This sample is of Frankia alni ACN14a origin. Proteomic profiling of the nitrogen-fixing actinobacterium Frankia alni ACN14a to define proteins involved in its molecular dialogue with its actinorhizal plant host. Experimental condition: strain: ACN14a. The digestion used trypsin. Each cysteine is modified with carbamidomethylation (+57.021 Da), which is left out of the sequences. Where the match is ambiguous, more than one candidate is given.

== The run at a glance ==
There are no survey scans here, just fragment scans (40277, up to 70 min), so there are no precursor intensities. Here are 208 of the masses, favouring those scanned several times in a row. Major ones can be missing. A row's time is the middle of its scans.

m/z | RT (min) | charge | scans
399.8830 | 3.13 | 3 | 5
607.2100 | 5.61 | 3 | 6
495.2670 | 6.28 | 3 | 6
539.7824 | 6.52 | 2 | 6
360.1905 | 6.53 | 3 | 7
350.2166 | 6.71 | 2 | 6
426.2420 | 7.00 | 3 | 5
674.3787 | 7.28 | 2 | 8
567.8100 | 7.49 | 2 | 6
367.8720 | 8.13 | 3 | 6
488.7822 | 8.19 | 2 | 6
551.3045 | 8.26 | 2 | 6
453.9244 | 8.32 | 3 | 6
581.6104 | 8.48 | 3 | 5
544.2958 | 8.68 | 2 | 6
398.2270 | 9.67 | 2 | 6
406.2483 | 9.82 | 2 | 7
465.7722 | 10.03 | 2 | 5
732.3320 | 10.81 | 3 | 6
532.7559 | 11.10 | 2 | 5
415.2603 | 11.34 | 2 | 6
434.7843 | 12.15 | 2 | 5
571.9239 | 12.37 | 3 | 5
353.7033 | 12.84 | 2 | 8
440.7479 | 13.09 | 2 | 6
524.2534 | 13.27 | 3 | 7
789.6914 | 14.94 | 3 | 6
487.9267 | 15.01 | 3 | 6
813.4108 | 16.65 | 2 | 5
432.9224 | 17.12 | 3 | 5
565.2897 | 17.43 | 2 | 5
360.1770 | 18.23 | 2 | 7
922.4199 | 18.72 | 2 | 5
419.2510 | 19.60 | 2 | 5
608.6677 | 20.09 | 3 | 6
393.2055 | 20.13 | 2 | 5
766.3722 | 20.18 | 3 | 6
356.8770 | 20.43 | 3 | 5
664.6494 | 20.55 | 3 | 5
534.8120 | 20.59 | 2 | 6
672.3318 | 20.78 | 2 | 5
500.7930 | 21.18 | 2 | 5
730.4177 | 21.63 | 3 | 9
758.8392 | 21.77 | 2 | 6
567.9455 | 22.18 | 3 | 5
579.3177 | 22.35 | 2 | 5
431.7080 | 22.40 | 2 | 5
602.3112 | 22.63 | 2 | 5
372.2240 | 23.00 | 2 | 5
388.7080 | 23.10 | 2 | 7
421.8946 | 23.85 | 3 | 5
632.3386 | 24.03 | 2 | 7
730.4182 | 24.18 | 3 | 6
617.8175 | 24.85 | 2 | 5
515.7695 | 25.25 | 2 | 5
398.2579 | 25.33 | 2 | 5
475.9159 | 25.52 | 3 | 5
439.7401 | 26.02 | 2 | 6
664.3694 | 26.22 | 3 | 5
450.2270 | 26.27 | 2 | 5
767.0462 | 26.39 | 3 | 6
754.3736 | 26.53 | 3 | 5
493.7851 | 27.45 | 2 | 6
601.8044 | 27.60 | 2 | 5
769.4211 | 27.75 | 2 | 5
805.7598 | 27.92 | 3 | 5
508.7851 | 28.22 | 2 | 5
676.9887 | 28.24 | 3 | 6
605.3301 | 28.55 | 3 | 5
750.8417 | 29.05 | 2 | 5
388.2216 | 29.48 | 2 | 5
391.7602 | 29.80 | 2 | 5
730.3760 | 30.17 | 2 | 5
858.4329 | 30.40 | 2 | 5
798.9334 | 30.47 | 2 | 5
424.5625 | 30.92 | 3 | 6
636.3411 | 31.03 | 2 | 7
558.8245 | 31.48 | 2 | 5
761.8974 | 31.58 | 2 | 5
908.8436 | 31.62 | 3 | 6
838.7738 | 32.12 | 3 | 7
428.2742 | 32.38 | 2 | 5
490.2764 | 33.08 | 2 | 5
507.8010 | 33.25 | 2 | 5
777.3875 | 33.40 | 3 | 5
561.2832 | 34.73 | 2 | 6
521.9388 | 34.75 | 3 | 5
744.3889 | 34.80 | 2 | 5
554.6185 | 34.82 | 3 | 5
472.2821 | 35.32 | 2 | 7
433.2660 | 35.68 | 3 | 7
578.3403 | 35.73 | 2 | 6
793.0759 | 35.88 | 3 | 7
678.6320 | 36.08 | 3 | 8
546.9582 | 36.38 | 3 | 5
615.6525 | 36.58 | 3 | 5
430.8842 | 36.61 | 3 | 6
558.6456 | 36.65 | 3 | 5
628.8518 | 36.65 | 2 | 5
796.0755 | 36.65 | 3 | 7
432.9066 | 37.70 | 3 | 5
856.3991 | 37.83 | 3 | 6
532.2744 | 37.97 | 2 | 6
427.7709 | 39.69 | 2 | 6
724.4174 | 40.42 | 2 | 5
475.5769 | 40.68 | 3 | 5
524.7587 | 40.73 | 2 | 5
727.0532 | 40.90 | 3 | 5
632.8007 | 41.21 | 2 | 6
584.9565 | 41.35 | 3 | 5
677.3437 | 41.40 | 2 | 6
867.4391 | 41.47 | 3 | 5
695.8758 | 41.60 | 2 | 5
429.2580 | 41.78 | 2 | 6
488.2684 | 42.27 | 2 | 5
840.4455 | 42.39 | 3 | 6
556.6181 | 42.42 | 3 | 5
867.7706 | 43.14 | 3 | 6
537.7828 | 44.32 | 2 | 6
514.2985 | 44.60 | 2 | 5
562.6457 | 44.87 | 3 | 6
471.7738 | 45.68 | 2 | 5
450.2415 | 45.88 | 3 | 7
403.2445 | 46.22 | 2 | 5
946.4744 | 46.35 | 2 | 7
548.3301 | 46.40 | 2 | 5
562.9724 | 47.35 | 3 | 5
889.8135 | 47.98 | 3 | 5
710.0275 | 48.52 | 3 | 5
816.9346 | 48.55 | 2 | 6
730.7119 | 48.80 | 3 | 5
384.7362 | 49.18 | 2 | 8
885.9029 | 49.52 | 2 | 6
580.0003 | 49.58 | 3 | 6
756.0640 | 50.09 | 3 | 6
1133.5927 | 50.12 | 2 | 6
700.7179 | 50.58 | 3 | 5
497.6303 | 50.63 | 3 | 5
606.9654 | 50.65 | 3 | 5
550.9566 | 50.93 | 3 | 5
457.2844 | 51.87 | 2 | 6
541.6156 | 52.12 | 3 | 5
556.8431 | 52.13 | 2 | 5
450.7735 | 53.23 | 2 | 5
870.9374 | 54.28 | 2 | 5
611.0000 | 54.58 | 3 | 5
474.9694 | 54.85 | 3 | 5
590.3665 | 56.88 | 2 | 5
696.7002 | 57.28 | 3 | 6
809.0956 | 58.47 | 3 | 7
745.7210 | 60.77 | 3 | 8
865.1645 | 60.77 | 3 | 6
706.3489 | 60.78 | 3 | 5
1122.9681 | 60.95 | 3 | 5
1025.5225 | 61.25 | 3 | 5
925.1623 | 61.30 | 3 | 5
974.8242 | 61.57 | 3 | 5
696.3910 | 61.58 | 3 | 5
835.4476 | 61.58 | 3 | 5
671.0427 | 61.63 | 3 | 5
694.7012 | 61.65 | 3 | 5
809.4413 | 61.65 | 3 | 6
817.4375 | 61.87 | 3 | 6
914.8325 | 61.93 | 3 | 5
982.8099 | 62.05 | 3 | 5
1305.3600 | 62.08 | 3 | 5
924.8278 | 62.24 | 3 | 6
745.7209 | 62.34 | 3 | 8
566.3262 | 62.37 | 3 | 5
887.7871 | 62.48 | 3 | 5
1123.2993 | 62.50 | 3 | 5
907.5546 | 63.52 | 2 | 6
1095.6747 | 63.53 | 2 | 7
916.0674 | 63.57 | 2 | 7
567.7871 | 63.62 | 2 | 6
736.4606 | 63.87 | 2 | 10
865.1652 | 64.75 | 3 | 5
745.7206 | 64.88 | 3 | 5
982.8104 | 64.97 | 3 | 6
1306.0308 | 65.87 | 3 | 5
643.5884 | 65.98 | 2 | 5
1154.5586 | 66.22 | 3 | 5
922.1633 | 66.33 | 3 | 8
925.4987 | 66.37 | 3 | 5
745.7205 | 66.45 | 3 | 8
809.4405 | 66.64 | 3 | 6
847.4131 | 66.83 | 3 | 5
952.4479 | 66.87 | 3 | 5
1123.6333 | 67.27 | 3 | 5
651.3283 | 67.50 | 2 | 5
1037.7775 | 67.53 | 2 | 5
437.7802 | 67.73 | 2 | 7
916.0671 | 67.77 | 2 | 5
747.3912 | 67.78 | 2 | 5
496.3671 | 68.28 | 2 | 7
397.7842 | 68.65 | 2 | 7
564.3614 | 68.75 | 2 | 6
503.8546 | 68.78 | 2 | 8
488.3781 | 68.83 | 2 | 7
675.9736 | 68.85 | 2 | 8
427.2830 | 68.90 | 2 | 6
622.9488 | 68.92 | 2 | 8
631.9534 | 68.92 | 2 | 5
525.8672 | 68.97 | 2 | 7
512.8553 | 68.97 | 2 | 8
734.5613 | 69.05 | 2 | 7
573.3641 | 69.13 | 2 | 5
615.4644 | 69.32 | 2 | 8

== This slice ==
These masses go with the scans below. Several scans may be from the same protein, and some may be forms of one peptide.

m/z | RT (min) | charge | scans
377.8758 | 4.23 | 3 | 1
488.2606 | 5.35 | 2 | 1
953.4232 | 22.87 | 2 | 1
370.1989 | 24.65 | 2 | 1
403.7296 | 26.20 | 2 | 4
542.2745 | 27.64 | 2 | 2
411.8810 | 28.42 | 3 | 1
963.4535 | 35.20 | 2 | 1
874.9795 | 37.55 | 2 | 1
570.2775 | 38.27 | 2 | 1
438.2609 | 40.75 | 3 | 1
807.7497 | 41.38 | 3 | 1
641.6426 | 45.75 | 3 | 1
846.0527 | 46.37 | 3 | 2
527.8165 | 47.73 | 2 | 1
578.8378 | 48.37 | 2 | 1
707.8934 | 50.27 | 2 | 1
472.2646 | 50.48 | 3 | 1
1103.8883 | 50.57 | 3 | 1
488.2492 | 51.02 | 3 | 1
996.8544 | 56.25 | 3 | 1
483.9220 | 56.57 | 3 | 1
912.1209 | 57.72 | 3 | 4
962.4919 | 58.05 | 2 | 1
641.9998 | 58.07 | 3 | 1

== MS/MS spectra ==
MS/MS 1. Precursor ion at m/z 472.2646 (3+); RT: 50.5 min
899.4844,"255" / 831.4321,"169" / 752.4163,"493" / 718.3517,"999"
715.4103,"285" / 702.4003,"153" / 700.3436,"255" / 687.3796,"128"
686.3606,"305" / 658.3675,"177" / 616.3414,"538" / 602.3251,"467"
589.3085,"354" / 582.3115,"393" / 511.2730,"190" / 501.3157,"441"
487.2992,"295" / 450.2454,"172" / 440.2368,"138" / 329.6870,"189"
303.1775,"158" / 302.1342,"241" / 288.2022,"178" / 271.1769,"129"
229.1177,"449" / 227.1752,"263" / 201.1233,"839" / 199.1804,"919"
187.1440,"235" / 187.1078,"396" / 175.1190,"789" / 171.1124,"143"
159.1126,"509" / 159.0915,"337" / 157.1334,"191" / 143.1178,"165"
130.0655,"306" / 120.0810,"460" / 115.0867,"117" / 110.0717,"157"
Likeliest peptide: TLREWLDGGVLR, 90%
Marked peaks: 175.12 = y1, 288.20 = y2, 501.32 = y5, 616.34 = y6, 686.36 = b5, 271.18 = y2-NH3, 187.14 = a2, 658.37 = a5, 159.09 = imm W

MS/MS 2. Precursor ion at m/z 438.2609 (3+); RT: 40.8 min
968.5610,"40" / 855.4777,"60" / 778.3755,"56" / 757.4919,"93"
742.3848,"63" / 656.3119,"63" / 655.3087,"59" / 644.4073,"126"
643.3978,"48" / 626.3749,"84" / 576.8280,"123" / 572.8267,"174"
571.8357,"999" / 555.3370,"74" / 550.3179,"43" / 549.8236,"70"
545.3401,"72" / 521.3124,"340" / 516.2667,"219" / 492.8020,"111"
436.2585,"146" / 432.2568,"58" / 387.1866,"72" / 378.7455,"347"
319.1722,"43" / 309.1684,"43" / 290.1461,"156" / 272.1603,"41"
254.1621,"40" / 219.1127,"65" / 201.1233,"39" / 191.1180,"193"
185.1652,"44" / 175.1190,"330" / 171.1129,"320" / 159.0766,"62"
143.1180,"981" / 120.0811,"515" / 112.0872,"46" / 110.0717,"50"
Likeliest peptide: AVTGLDLAAAVRR, 99%
Marked peaks: 175.12 = y1, 643.40 = y6, 378.75 = y7++, 436.26 = y8++, 492.80 = y9++, 521.31 = y10++, 571.84 = y11++, 171.11 = b2, 272.16 = b3, 555.34 = y5-NH3, 626.37 = y6-NH3, 143.12 = a2, 432.26 = parent-H2O+++, 159.08 = internal TG, 201.12 = internal VT, 387.19 = internal TGLD, 112.09 = imm R-NH3
Looks chimeric with: FAAAGHLVLIGSR, charge 3, m/z 437.92; its peaks: 219.11 = b2, 319.17 = y3, 545.34 = y5, 644.41 = y6, 757.49 = y7

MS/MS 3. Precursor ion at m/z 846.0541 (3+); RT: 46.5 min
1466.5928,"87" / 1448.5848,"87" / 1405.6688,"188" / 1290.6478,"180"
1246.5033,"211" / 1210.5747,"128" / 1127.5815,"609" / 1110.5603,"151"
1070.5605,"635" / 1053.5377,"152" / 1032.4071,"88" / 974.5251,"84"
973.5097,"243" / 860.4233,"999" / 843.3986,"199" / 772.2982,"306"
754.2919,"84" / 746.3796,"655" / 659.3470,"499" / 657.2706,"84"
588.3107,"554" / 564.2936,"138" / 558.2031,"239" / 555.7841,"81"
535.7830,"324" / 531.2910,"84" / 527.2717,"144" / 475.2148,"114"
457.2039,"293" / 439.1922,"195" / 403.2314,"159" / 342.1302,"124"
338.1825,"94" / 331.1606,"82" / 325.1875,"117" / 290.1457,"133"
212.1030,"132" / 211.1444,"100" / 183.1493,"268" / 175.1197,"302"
Likeliest peptide: GTATGSPDETDVDYGPLNSAGQLDR, 99%
Marked peaks: 175.12 = y1, 290.15 = y2, 403.23 = y3, 531.29 = y4, 588.31 = y5, 659.35 = y6, 746.38 = y7, 860.42 = y8, 973.51 = y9, 1070.56 = y10, 535.78 = y10++, 1127.58 = y11, 564.29 = y11++, 1290.65 = y12, 1405.67 = y13, 331.16 = b4, 475.21 = b6, 1032.41 = b11, 1246.50 = b13, 1466.59 = b15, 843.40 = y8-NH3, 1053.54 = y10-NH3, 527.27 = y10-NH3++, 1110.56 = y11-NH3, 555.78 = y11-NH3++, 212.10 = b3-H2O, 457.20 = b6-H2O, 1448.58 = b15-H2O, 183.15 = internal PL-CO, 211.14 = internal PL, 325.19 = internal PLN, 342.13 = internal PDE, 558.20 = internal PDETD, 657.27 = internal PDETDV

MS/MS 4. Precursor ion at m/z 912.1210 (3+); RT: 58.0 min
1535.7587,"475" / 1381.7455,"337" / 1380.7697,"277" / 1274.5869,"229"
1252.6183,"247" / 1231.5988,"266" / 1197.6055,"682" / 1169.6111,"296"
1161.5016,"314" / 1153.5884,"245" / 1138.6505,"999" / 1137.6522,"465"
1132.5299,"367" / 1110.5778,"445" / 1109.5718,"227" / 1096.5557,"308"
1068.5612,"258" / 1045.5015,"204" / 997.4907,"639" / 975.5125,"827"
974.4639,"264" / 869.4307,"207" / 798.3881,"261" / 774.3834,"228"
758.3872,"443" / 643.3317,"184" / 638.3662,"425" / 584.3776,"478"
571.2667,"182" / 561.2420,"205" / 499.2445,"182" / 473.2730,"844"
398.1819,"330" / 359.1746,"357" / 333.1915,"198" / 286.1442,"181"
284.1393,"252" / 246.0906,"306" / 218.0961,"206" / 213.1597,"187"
Likeliest peptide: REPVGVCAQVTPWNYPLMMAVWK isolated at M+2, 90%
Marked peaks: 333.19 = y2, 975.51 = y8, 1252.62 = y10, 1535.76 = y12, 638.37 = b6, 798.39 = b7, 869.43 = b8, 997.49 = b9, 499.24 = b9++, 1096.56 = b10, 1197.61 = b11, 1068.56 = a10, 1169.61 = a11, 398.18 = internal PWN, 561.24 = internal PWNY, 643.33 = internal PLMMAV

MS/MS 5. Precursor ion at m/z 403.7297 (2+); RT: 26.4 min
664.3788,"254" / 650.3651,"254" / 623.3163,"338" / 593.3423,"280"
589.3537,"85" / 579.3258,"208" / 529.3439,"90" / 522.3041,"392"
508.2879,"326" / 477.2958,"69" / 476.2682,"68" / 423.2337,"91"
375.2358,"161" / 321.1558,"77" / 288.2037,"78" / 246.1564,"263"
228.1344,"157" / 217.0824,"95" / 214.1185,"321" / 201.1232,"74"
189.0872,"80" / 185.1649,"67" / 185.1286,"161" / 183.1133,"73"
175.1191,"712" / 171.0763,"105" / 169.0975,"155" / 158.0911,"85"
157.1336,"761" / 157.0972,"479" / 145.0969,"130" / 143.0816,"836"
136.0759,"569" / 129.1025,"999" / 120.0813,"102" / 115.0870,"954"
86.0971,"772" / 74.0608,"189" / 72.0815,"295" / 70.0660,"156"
Likeliest peptide: AAAAFTVR, 99%
Marked peaks: 175.12 = y1, 375.24 = y3, 522.30 = y4, 593.34 = y5, 664.38 = y6, 143.08 = b2, 214.12 = b3, 158.09 = y1-NH3, 115.09 = a2, 72.08 = imm V, 74.06 = imm T, 120.08 = imm F
Looks chimeric with: GVAAGLYR, charge 2, m/z 403.73; its peaks: 157.10 = b2, 228.13 = b3, 508.29 = y4, 579.33 = y5, 650.37 = y6

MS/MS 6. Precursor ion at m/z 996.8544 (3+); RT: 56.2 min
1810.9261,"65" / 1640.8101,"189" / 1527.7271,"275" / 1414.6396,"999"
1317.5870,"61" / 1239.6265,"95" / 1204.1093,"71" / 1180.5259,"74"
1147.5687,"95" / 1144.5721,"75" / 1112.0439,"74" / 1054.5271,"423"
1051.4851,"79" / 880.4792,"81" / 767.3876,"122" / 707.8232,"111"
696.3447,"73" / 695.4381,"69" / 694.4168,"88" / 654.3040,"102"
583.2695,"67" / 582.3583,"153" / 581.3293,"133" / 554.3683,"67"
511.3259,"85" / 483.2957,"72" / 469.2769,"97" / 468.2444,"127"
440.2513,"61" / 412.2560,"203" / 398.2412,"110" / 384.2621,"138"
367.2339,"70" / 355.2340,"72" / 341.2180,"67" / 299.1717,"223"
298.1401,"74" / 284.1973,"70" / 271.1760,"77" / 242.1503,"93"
Likeliest peptide: GLIGAVALADPEAGIILPHENTMAGTVSDR, 99%
Marked peaks: 1051.49 = y10, 1180.53 = y11, 1317.59 = y12, 1414.64 = y13, 707.82 = y13++, 1527.73 = y14, 1640.81 = y15, 1810.93 = y17, 1054.53 = y20++, 1112.04 = y21++, 1147.57 = y22++, 1204.11 = y23++, 1239.63 = y24++, 284.20 = b3, 341.22 = b4, 412.26 = b5, 511.33 = b6, 582.36 = b7, 695.44 = b8, 384.26 = a5, 554.37 = a7, 242.15 = internal IGA, 298.14 = internal PEA, 299.17 = internal GAVA, 355.23 = internal LIGA, 468.24 = internal PEAGI, 581.33 = internal PEAGII

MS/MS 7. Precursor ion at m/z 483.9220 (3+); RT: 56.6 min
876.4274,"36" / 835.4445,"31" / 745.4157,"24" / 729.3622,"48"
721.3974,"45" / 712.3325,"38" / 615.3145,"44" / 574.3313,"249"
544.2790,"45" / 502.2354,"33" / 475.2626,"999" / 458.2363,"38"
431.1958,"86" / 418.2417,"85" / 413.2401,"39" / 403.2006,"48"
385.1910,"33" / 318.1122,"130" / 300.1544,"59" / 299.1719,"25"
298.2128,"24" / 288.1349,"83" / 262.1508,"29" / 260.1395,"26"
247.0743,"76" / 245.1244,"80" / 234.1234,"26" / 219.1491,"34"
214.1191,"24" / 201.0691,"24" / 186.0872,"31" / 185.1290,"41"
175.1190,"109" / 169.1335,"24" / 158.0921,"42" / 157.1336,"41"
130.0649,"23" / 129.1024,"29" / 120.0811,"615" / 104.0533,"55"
Likeliest peptide: MDAILANFVGGVSR, 99%
Marked peaks: 175.12 = y1, 262.15 = y2, 418.24 = y4, 475.26 = y5, 574.33 = y6, 721.40 = y7, 835.44 = y8, 247.07 = b2, 318.11 = b3, 431.20 = b4, 544.28 = b5, 615.31 = b6, 729.36 = b7, 876.43 = b8, 158.09 = y1-NH3, 245.12 = y2-NH3, 458.24 = y5-NH3, 712.33 = b7-NH3, 403.20 = a4, 157.13 = internal AI-CO, 185.13 = internal AI, 186.09 = internal AN, 214.12 = internal VGG, 298.21 = internal AIL, 299.17 = internal LAN, 300.15 = internal DAI, 413.24 = internal DAIL, 104.05 = imm M, 120.08 = imm F

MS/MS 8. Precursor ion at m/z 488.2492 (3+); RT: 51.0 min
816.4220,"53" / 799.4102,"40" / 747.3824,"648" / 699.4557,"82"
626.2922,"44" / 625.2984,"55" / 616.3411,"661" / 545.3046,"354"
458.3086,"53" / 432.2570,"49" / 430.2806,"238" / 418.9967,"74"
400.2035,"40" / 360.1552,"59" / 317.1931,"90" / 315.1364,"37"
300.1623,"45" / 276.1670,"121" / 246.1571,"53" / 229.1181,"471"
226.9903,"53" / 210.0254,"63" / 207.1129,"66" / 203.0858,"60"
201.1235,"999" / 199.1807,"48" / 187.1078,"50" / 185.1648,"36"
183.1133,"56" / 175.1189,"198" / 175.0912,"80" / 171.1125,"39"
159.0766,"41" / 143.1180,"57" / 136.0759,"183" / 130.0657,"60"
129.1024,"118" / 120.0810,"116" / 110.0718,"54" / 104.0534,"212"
Likeliest peptide: TGDVAGARAFAEAAR, 35%
Marked peaks: 175.12 = y1, 246.16 = y2, 317.19 = y3, 159.08 = b2, 799.41 = b9, 400.20 = b9++, 300.16 = y3-NH3, 120.08 = imm F

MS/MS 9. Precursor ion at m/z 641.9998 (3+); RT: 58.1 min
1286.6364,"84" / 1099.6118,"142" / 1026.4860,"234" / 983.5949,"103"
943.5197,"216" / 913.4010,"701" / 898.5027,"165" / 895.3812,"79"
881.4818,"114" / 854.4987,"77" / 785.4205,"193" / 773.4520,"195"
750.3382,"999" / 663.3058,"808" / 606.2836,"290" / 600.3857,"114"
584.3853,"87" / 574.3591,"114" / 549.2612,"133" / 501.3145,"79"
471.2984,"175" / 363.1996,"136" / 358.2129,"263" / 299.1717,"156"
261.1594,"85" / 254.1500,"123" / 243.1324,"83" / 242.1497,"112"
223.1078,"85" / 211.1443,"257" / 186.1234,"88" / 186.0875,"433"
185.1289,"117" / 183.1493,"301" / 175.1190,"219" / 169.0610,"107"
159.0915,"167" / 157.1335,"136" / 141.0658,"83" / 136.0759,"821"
Likeliest peptide: ANLEPIFLLYSGGGETSR, 99%
Marked peaks: 175.12 = y1, 363.20 = y3, 549.26 = y5, 606.28 = y6, 663.31 = y7, 750.34 = y8, 913.40 = y9, 1026.49 = y10, 1286.64 = y12, 186.09 = b2, 299.17 = b3, 785.42 = b7, 898.50 = b8, 169.06 = b2-NH3, 881.48 = b8-NH3, 183.15 = internal PI-CO, 211.14 = internal PI, 243.13 = internal LE, 261.16 = internal IF, 358.21 = internal PIF, 471.30 = internal PIFL, 584.39 = internal PIFLL, 136.08 = imm Y
Looks chimeric with: ALGVDDIVAAALR, charge 2, m/z 642.37; its peaks: 185.13 = b2, 242.15 = b3, 501.31 = y5, 600.39 = y6, 943.52 = y9, 1099.61 = y11

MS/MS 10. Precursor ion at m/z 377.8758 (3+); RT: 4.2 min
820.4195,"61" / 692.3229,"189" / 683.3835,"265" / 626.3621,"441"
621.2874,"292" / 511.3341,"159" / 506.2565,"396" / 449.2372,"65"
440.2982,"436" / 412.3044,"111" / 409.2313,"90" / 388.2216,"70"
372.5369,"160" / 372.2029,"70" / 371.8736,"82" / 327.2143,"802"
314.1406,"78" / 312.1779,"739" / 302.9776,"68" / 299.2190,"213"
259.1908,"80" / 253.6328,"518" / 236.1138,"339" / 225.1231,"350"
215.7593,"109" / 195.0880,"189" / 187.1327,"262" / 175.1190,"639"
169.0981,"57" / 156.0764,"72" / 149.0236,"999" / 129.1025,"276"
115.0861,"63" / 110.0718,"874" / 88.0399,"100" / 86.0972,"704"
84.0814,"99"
Likeliest peptide: RAVIADGHHR, 99%
Marked peaks: 175.12 = y1, 312.18 = y2, 449.24 = y3, 225.12 = y3++, 506.26 = y4, 253.63 = y4++, 621.29 = y5, 692.32 = y6, 327.21 = b3, 440.30 = b4, 511.33 = b5, 626.36 = b6, 683.38 = b7, 299.22 = a3, 412.30 = a4, 371.87 = parent-H2O+++, 372.20 = parent-NH3+++, 195.09 = internal GH, 86.10 = imm L/I, 88.04 = imm D, 110.07 = imm H

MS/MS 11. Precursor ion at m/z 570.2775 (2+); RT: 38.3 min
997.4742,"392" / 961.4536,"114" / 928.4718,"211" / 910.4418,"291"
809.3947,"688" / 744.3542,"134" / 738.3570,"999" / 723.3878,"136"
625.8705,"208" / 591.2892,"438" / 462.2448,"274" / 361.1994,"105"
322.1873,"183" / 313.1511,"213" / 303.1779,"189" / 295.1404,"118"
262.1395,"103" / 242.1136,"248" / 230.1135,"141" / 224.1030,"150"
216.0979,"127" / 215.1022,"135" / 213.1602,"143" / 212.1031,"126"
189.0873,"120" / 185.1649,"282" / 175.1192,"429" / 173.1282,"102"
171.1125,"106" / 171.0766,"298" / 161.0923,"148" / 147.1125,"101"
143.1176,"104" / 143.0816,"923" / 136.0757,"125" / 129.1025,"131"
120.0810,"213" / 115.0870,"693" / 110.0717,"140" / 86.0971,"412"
Likeliest peptide: AASTAFETWR, 99%
Marked peaks: 175.12 = y1, 361.20 = y2, 462.24 = y3, 591.29 = y4, 738.36 = y5, 809.39 = y6, 910.44 = y7, 997.47 = y8, 143.08 = b2, 230.11 = b3, 212.10 = b3-H2O, 313.15 = b4-H2O, 115.09 = a2, 161.09 = internal ST-CO, 171.08 = internal ST-H2O, 189.09 = internal ST, 120.08 = imm F

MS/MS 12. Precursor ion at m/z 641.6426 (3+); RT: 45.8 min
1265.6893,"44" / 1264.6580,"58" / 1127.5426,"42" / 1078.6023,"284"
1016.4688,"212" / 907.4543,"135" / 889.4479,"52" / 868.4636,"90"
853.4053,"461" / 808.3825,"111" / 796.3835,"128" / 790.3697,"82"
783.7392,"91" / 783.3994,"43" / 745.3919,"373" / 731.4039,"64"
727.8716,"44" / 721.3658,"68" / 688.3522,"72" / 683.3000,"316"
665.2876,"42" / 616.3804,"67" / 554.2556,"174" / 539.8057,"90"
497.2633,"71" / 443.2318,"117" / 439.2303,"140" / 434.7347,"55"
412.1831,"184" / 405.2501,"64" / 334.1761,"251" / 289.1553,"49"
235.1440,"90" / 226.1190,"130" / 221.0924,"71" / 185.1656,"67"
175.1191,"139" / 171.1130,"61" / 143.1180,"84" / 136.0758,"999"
Likeliest peptide: SGYGKDLSVYGLEDYTR, 99%
Marked peaks: 175.12 = y1, 439.23 = y3, 554.26 = y4, 683.30 = y5, 796.38 = y6, 853.41 = y7, 1016.47 = y8, 808.38 = b8, 907.45 = b9, 1127.54 = b11, 665.29 = y5-H2O, 790.37 = b8-H2O, 889.45 = b9-H2O, 221.09 = internal GY, 136.08 = imm Y
Looks chimeric with: IGYVPQADPLHDQLTVR, charge 3, m/z 641.34; its peaks: 171.11 = b2, 334.18 = b3, 616.38 = y5, 731.40 = y6, 868.46 = y7, 1078.60 = y9, 1264.66 = y11

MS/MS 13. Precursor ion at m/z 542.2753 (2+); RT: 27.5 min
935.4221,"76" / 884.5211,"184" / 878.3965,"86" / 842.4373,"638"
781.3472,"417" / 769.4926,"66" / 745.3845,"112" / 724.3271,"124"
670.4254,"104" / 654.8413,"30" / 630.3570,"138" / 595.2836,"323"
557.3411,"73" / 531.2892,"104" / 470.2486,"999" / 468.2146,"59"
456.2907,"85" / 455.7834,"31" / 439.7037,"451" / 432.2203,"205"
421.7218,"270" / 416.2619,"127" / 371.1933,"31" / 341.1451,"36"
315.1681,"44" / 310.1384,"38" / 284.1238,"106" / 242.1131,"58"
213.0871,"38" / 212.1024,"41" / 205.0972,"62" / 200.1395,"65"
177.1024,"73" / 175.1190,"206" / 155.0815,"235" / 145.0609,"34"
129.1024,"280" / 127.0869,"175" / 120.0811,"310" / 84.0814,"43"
Likeliest peptide: SGPPDVDAAVR, 99%
Marked peaks: 175.12 = y1, 416.26 = y4, 531.29 = y5, 630.36 = y6, 745.38 = y7, 842.44 = y8, 421.72 = y8++, 470.25 = y9++, 145.06 = b2, 242.11 = b3, 127.09 = internal GP-CO, 155.08 = internal GP, 213.09 = internal PD, 310.14 = internal PPD
Looks chimeric with: FGPGEYGAER, charge 2, m/z 541.75; its peaks: 205.10 = b2, 432.22 = y4, 595.28 = y5, 724.33 = y6, 781.35 = y7, 878.40 = y8, 935.42 = y9

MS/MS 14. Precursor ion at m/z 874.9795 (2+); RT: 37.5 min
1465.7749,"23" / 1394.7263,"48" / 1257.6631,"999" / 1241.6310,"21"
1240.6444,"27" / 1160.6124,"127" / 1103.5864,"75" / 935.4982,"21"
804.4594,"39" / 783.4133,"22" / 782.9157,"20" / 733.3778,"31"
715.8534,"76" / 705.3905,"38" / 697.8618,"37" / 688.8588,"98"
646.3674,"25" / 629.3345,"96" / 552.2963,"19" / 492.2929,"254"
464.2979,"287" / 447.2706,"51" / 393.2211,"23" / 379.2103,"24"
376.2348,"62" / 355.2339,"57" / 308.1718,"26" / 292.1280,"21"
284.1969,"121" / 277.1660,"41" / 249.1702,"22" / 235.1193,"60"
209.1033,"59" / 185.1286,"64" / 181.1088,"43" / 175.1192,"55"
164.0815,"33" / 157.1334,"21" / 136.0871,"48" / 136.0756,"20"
Likeliest peptide: ALVAHPGPAMVSVTGSVR, 99%
Marked peaks: 175.12 = y1, 705.39 = y7, 804.46 = y8, 935.50 = y9, 1103.59 = y11, 552.30 = y11++, 1160.61 = y12, 1257.66 = y13, 629.33 = y13++, 1394.73 = y14, 697.86 = y14++, 733.38 = y15++, 782.92 = y16++, 185.13 = b2, 284.20 = b3, 355.23 = b4, 492.29 = b5, 646.37 = b7, 1240.64 = y13-NH3, 688.86 = y14-H2O++, 157.13 = a2, 464.30 = a5, 181.11 = internal AH-CO, 209.10 = internal AH, 235.12 = internal HP, 308.17 = internal VAH, 783.41 = y16++ isotope

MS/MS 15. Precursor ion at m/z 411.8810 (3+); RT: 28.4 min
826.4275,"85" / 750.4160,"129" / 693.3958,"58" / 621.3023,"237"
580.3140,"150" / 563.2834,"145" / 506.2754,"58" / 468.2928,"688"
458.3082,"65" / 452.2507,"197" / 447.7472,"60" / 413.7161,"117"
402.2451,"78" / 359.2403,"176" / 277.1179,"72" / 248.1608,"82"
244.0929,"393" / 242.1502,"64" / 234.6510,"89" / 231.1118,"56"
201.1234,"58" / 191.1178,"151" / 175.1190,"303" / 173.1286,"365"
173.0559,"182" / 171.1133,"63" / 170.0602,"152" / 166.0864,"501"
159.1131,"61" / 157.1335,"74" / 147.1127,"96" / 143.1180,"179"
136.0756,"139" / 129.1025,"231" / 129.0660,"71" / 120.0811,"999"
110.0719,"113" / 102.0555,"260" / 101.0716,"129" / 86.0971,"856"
Likeliest peptide: IKHVM[+15.9949]SNIEF, 60%
Marked peaks: 166.09 = y1, 826.43 = b7, 413.72 = b7++, 277.12 = y2-H2O, 86.10 = imm L/I, 102.06 = imm E, 110.07 = imm H, 120.08 = imm F
Looks chimeric with: AGLQGFTK, charge 2, m/z 411.23; its peaks: 129.07 = b2, 147.11 = y1, 242.15 = b3, 248.16 = y2, 452.25 = y4, 693.40 = y6, 750.42 = y7

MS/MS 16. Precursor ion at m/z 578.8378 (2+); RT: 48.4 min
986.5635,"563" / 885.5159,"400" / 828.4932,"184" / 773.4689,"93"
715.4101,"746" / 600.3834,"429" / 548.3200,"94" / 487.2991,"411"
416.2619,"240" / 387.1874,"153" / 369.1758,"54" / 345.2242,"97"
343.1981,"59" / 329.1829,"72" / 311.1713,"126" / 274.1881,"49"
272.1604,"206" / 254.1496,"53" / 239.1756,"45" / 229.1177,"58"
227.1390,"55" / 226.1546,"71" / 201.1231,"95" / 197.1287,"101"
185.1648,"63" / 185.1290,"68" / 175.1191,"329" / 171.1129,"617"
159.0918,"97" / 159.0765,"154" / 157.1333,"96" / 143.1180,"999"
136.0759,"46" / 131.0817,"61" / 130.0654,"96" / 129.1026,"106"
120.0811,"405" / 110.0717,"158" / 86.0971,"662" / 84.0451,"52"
Compared with scan 2, the neutral mass is about 156.10 Da lighter. Shared peaks include scan 2's b2, b3 and y1. Moved by the same mass: that scan's y6 to 487.30 (y5 here).
Likeliest peptide: AVTGLDLAAAVR, 99%
Marked peaks: 175.12 = y1, 274.19 = y2, 345.22 = y3, 416.26 = y4, 487.30 = y5, 600.38 = y6, 715.41 = y7, 828.49 = y8, 885.52 = y9, 986.56 = y10, 171.11 = b2, 272.16 = b3, 329.18 = b4, 254.15 = b3-H2O, 311.17 = b4-H2O, 143.12 = a2, 131.08 = internal TG-CO, 157.13 = internal LA-CO, 159.08 = internal TG, 185.13 = internal LA, 201.12 = internal VT, 229.12 = internal LD, 387.19 = internal TGLD, 86.10 = imm L/I

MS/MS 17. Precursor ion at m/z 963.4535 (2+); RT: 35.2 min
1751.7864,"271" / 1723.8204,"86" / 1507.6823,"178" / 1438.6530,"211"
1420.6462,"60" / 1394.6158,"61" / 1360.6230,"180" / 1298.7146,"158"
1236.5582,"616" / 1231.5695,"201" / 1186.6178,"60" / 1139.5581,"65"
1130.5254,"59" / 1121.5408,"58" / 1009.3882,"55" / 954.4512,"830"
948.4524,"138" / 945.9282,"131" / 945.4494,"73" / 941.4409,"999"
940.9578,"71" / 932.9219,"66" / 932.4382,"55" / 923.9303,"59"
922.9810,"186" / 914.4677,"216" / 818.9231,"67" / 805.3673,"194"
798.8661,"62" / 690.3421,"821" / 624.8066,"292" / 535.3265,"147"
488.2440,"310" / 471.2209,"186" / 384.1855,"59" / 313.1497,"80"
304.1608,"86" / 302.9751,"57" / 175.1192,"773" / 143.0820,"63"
Likeliest peptide: AASTAFETWRDTTPSER, 90%
Marked peaks: 175.12 = y1, 304.16 = y2, 488.24 = y4, 690.34 = y6, 805.37 = y7, 624.81 = y10++, 143.08 = b2, 1121.54 = b10, 1236.56 = b11, 1438.65 = b13, 1751.79 = b16, 471.22 = y4-NH3, 1130.53 = y9-NH3, 1231.57 = y10-NH3, 1360.62 = y11-NH3, 1507.68 = y12-NH3, 313.15 = b4-H2O, 384.19 = b5-H2O, 1420.65 = b13-H2O, 954.45 = parent-H2O++

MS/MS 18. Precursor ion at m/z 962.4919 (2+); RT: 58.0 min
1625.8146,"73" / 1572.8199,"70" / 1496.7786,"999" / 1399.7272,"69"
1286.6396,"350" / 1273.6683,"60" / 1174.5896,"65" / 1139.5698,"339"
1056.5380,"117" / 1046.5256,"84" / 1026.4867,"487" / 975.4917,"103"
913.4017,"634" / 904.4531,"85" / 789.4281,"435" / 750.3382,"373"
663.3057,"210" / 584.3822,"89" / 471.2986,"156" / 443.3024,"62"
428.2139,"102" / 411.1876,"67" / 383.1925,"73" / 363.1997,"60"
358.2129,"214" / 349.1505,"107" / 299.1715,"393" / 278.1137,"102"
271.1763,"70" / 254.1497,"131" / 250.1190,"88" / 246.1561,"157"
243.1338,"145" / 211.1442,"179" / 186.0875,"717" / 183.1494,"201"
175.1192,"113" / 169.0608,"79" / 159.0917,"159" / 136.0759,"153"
The same neutral mass as scan 9, in a different charge state and at about the same time. Shared peaks include scan 9's b3, y1, y3, y7, y8, y9, y10 and y12.
Likeliest peptide: ANLEPIFLLYSGGGETSR, 99%
Marked peaks: 175.12 = y1, 363.20 = y3, 663.31 = y7, 750.34 = y8, 913.40 = y9, 1026.49 = y10, 1139.57 = y11, 1286.64 = y12, 1399.73 = y13, 1496.78 = y14, 1625.81 = y15, 186.09 = b2, 299.17 = b3, 428.21 = b4, 169.06 = b2-NH3, 411.19 = b4-NH3, 271.18 = a3, 183.15 = internal PI-CO, 211.14 = internal PI, 243.13 = internal LE, 358.21 = internal PIF, 471.30 = internal PIFL, 584.38 = internal PIFLL, 136.08 = imm Y

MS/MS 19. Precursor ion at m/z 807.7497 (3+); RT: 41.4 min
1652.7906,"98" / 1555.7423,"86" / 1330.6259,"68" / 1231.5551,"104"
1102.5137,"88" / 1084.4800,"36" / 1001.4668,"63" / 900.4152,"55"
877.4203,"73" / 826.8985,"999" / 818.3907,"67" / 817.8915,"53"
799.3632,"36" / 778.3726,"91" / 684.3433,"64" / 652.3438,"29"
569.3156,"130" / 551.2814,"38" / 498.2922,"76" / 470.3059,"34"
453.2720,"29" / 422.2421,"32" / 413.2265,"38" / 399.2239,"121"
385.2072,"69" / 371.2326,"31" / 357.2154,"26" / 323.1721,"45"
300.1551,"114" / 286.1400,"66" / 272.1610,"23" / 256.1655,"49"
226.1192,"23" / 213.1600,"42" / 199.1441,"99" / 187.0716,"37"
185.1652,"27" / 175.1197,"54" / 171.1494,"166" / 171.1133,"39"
Likeliest peptide: VVGELVATPPQVETTTDDGVTHR, 99%
Marked peaks: 175.12 = y1, 413.23 = y3, 569.32 = y5, 684.34 = y6, 799.36 = y7, 900.42 = y8, 1001.47 = y9, 1102.51 = y10, 1231.56 = y11, 1330.63 = y12, 1555.74 = y14, 778.37 = y14++, 1652.79 = y15, 826.90 = y15++, 877.42 = y16++, 199.14 = b2, 256.17 = b3, 385.21 = b4, 498.29 = b5, 817.89 = y15-H2O++, 818.39 = y15-NH3++, 171.15 = a2, 357.22 = a4, 171.11 = internal VA, 185.17 = internal LV-CO, 187.07 = internal GE, 213.16 = internal LV, 226.12 = internal PQ, 272.16 = internal VAT, 286.14 = internal VGE, 300.16 = internal GEL, 323.17 = internal PPQ, 399.22 = internal VGEL, 422.24 = internal PPQV, 551.28 = internal PPQVE

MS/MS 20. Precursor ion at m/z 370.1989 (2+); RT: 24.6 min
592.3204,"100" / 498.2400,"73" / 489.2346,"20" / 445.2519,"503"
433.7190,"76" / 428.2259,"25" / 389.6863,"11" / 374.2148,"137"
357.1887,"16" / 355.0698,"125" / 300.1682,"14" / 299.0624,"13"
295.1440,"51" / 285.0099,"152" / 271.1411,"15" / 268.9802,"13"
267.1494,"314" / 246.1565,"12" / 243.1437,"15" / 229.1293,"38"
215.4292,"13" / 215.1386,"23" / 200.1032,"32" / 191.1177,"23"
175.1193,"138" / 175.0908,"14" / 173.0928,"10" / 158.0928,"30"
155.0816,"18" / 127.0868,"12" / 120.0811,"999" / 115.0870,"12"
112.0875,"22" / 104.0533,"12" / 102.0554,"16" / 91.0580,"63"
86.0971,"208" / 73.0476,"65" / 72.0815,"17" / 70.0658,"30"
Likeliest peptide: FFAGAAR, 99%
Marked peaks: 175.12 = y1, 246.16 = y2, 374.21 = y4, 445.25 = y5, 592.32 = y6, 295.14 = b2, 158.09 = y1-NH3, 229.13 = y2-NH3, 300.17 = y3-NH3, 357.19 = y4-NH3, 428.23 = y5-NH3, 267.15 = a2, 200.10 = internal AGA, 271.14 = internal AGAA, 112.09 = imm R-NH3, 120.08 = imm F

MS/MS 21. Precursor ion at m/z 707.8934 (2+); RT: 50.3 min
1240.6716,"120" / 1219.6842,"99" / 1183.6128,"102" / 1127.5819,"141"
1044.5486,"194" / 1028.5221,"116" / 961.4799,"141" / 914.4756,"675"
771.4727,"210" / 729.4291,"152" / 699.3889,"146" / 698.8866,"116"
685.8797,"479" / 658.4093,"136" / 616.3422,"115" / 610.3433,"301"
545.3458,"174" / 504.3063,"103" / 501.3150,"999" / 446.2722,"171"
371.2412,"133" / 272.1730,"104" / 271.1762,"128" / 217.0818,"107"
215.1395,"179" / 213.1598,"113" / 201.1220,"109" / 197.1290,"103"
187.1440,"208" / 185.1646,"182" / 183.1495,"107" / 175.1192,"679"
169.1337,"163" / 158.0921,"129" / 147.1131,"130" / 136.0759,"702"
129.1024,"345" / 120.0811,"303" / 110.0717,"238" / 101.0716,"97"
The same neutral mass as scan 1, at another charge and at about the same time. Shared peaks include scan 1's y1, y5 and y6.
Likeliest peptide: TLREWLDGGVLR, 99%
Marked peaks: 175.12 = y1, 501.32 = y5, 616.34 = y6, 729.43 = y7, 1044.55 = y9, 215.14 = b2, 371.24 = b3, 914.48 = b7, 1028.52 = b9, 1127.58 = b10, 1240.67 = b11, 158.09 = y1-NH3, 271.18 = y2-NH3, 197.13 = b2-H2O, 187.14 = a2, 698.89 = parent-H2O++, 699.39 = parent-NH3++, 185.16 = internal VL-CO, 213.16 = internal VL

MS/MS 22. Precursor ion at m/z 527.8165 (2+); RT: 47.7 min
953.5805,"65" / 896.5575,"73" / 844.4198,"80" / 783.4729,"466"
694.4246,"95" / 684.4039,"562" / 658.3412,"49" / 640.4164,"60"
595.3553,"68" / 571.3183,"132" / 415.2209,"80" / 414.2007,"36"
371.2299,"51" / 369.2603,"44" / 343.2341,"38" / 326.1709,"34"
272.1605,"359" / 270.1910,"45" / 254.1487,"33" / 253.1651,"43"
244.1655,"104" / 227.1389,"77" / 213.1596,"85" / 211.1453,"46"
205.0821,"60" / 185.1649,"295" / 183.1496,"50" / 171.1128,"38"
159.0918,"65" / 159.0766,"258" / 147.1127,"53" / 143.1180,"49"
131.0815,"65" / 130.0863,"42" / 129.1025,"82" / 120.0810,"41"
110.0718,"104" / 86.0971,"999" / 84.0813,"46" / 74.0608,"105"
Likeliest peptide: TGLVLRPLDA, 99%
Marked peaks: 205.08 = y2, 415.22 = y4, 571.32 = y5, 684.40 = y6, 783.47 = y7, 896.56 = y8, 953.58 = y9, 159.08 = b2, 272.16 = b3, 371.23 = b4, 640.42 = b6, 254.15 = b3-H2O, 74.06 = a1, 131.08 = a2, 244.17 = a3, 343.23 = a4, 143.12 = internal GL-CO, 171.11 = internal GL, 183.15 = internal PL-CO, 185.16 = internal LV-CO, 211.15 = internal PL, 213.16 = internal LV, 270.19 = internal LR, 326.17 = internal PLD, 369.26 = internal VLR, 86.10 = imm L/I

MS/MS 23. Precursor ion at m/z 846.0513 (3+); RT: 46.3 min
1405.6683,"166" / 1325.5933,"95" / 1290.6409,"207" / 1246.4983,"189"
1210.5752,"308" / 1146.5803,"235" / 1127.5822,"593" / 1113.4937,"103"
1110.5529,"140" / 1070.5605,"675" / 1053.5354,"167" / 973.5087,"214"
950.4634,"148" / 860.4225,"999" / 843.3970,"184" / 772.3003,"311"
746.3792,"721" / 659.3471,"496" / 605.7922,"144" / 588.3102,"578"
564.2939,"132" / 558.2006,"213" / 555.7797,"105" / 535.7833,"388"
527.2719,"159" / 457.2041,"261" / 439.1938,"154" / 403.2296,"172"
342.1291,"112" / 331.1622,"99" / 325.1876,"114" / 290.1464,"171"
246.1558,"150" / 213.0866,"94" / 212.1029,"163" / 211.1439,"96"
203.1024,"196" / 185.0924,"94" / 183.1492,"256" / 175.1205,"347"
Same precursor as scan 3 and at about the same time. The peaks in common include that scan's y8, y9, y10, y10++, y11, y11++, y12 and y13.
Likeliest peptide: GTATGSPDETDVDYGPLNSAGQLDR, 99%
Marked peaks: 175.12 = y1, 290.15 = y2, 403.23 = y3, 588.31 = y5, 659.35 = y6, 746.38 = y7, 860.42 = y8, 973.51 = y9, 1070.56 = y10, 535.78 = y10++, 1127.58 = y11, 564.29 = y11++, 1290.64 = y12, 1405.67 = y13, 331.16 = b4, 1246.50 = b13, 843.40 = y8-NH3, 1053.54 = y10-NH3, 527.27 = y10-NH3++, 1110.55 = y11-NH3, 555.78 = y11-NH3++, 212.10 = b3-H2O, 457.20 = b6-H2O, 183.15 = internal PL-CO, 185.09 = internal SP, 211.14 = internal PL, 213.09 = internal PD, 325.19 = internal PLN, 342.13 = internal PDE, 558.20 = internal PDETD

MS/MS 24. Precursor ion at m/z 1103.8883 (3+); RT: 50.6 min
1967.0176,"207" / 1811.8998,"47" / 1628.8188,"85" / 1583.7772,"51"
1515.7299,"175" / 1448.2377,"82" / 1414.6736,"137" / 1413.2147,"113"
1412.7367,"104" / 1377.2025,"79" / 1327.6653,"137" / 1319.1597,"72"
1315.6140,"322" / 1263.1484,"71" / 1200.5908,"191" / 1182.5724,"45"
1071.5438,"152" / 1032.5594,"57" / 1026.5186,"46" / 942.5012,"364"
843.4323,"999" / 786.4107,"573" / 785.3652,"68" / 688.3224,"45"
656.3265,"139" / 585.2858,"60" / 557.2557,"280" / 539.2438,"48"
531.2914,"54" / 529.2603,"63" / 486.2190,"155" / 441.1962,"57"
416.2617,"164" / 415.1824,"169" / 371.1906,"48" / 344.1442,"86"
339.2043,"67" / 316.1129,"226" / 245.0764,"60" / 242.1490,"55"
Likeliest peptide: ADEVAAVESANTGKPLQLTVDEEVGPSADQIR, 99%
Marked peaks: 416.26 = y3, 531.29 = y4, 786.41 = y7, 843.43 = y8, 942.50 = y9, 1071.54 = y10, 1200.59 = y11, 1315.61 = y12, 1414.67 = y13, 1515.73 = y14, 1628.82 = y15, 1967.02 = y18, 1263.15 = y24++, 1327.67 = y25++, 1377.20 = y26++, 1448.24 = y28++, 316.11 = b3, 415.18 = b4, 486.22 = b5, 557.26 = b6, 656.33 = b7, 785.37 = b8, 1182.57 = y11-H2O, 1319.16 = y25-NH3++, 539.24 = b6-H2O, 529.26 = a6, 242.15 = internal LQ, 245.08 = internal DE, 339.20 = internal PLQ, 344.14 = internal DEV, 371.19 = internal EVAA

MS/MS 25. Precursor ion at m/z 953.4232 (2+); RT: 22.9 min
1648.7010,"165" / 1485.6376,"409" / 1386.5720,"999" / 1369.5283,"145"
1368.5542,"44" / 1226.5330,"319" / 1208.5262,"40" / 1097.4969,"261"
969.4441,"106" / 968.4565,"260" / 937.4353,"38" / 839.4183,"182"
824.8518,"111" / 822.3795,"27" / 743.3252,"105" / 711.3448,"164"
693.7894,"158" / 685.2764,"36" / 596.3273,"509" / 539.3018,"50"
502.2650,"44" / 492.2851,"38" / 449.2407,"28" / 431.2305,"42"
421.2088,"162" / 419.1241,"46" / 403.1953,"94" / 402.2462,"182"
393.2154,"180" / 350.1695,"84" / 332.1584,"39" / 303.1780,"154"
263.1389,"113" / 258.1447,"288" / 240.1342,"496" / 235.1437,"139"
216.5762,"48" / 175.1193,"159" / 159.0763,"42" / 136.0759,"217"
Likeliest peptide: ASVYVCEEEQDGHVQR, 99%
Marked peaks: 175.12 = y1, 303.18 = y2, 402.25 = y3, 539.30 = y4, 596.33 = y5, 839.42 = y7, 968.46 = y8, 1097.50 = y9, 1226.53 = y10, 1386.57 = y11, 693.79 = y11++, 1485.64 = y12, 743.33 = y12++, 1648.70 = y13, 824.85 = y13++, 159.08 = b2, 258.14 = b3, 421.21 = b4, 822.38 = y7-NH3, 1208.53 = y10-H2O, 1368.55 = y11-H2O, 685.28 = y11-NH3++, 240.13 = b3-H2O, 403.20 = b4-H2O, 502.27 = b5-H2O, 393.22 = a4, 235.14 = internal VY-CO, 263.14 = internal VY, 332.16 = internal SVY-H2O, 350.17 = internal SVY, 419.12 = internal CEE, 449.24 = internal SVYV, 136.08 = imm Y

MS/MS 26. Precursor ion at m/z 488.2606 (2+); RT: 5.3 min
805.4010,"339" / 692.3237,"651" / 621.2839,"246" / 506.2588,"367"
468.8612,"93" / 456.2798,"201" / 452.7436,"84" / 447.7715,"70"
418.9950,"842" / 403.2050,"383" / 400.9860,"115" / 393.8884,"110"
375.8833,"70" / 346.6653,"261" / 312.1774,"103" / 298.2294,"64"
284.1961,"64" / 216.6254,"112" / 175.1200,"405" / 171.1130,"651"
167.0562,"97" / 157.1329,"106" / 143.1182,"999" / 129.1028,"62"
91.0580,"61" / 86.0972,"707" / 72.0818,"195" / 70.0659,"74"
Compared with scan 10, this peptide measures about 156.10 Da lighter. Shared peaks include that scan's y1, y2, y4, y5 and y6. Moved by the same mass: that scan's b3 to 171.11 (b2 here), b4 to 284.20 (b3 here).
Likeliest peptide: AVIADGHHR, 99%
Marked peaks: 175.12 = y1, 312.18 = y2, 506.26 = y4, 621.28 = y5, 692.32 = y6, 346.67 = y6++, 805.40 = y7, 403.21 = y7++, 452.74 = y8++, 171.11 = b2, 284.20 = b3, 143.12 = a2, 72.08 = imm V, 86.10 = imm L/I

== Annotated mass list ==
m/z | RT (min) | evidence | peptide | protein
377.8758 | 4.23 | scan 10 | RAVIADGHHR | DUF1015 domain-containing protein (Q0RFB7)
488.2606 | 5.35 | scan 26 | AVIADGHHR | DUF1015 domain-containing protein (Q0RFB7)
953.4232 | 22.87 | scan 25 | ASVYVCEEEQDGHVQR | DUF1015 domain-containing protein (Q0RFB7)
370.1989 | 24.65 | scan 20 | FFAGAAR | Aldehyde dehydrogenase (Q0RD28)
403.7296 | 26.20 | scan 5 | AAAAFTVR | DUF1015 domain-containing protein (Q0RFB7)
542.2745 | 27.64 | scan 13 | SGPPDVDAAVR | Aldehyde dehydrogenase (Q0RD28)
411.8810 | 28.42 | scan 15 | IKHVM[+15.9949]SNIEF (uncertain) | Aldehyde dehydrogenase (Q0RD28), if the peptide is right
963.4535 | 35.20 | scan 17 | AASTAFETWRDTTPSER | Aldehyde dehydrogenase (Q0RD28)
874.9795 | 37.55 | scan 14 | ALVAHPGPAMVSVTGSVR | Aldehyde dehydrogenase (Q0RD28)
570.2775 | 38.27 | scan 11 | AASTAFETWR | Aldehyde dehydrogenase (Q0RD28)
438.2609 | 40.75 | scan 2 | AVTGLDLAAAVRR | DUF1015 domain-containing protein (Q0RFB7)
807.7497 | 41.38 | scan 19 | VVGELVATPPQVETTTDDGVTHR | DUF1015 domain-containing protein (Q0RFB7)
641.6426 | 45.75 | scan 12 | SGYGKDLSVYGLEDYTR | Aldehyde dehydrogenase (Q0RD28)
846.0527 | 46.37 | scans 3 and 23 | GTATGSPDETDVDYGPLNSAGQLDR | Aldehyde dehydrogenase (Q0RD28)
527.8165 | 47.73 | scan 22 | TGLVLRPLDA | DUF1015 domain-containing protein (Q0RFB7)
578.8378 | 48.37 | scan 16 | AVTGLDLAAAVR | DUF1015 domain-containing protein (Q0RFB7)
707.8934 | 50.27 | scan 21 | TLREWLDGGVLR | DUF1015 domain-containing protein (Q0RFB7)
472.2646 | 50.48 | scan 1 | TLREWLDGGVLR | DUF1015 domain-containing protein (Q0RFB7)
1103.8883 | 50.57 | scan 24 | ADEVAAVESANTGKPLQLTVDEEVGPSADQIR | Aldehyde dehydrogenase (Q0RD28)
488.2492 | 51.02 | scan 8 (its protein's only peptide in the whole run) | TGDVAGARAFAEAAR (only a guess) | Transcriptional regulator putative two-component response regulator domain (Q0RTW9), if the peptide is right (rests on one peptide)
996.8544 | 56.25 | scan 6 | GLIGAVALADPEAGIILPHENTMAGTVSDR | DUF1015 domain-containing protein (Q0RFB7)
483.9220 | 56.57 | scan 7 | MDAILANFVGGVSR | Aldehyde dehydrogenase (Q0RD28)
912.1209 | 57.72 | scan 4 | REPVGVCAQVTPWNYPLMMAVWK isolated at M+2 | Aldehyde dehydrogenase (Q0RD28)
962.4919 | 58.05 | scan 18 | ANLEPIFLLYSGGGETSR | DUF1015 domain-containing protein (Q0RFB7)
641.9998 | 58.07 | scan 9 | ANLEPIFLLYSGGGETSR | DUF1015 domain-containing protein (Q0RFB7)

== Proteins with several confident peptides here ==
- Scans 1, 2, 5, 6, 9, 10, 16, 18, 19, 21, 22, 25 and 26: 11 peptides of DUF1015 domain-containing protein (FRAAL5189, Q0RFB7). These scans cover residues 77-88, 93-138, 147-187, 208-217, 261-281 and 461-470 of its 470 residues.
- Scans 3, 4, 7, 11, 12, 13, 14, 17, 20, 23 and 24: 10 peptides of Aldehyde dehydrogenase (FRAAL6022, Q0RD28). These scans cover residues 1-14, 39-66, 81-119, 139-161, 212-229, 308-332 and 450-466 of its 476 residues. Scan 15 may belong here too.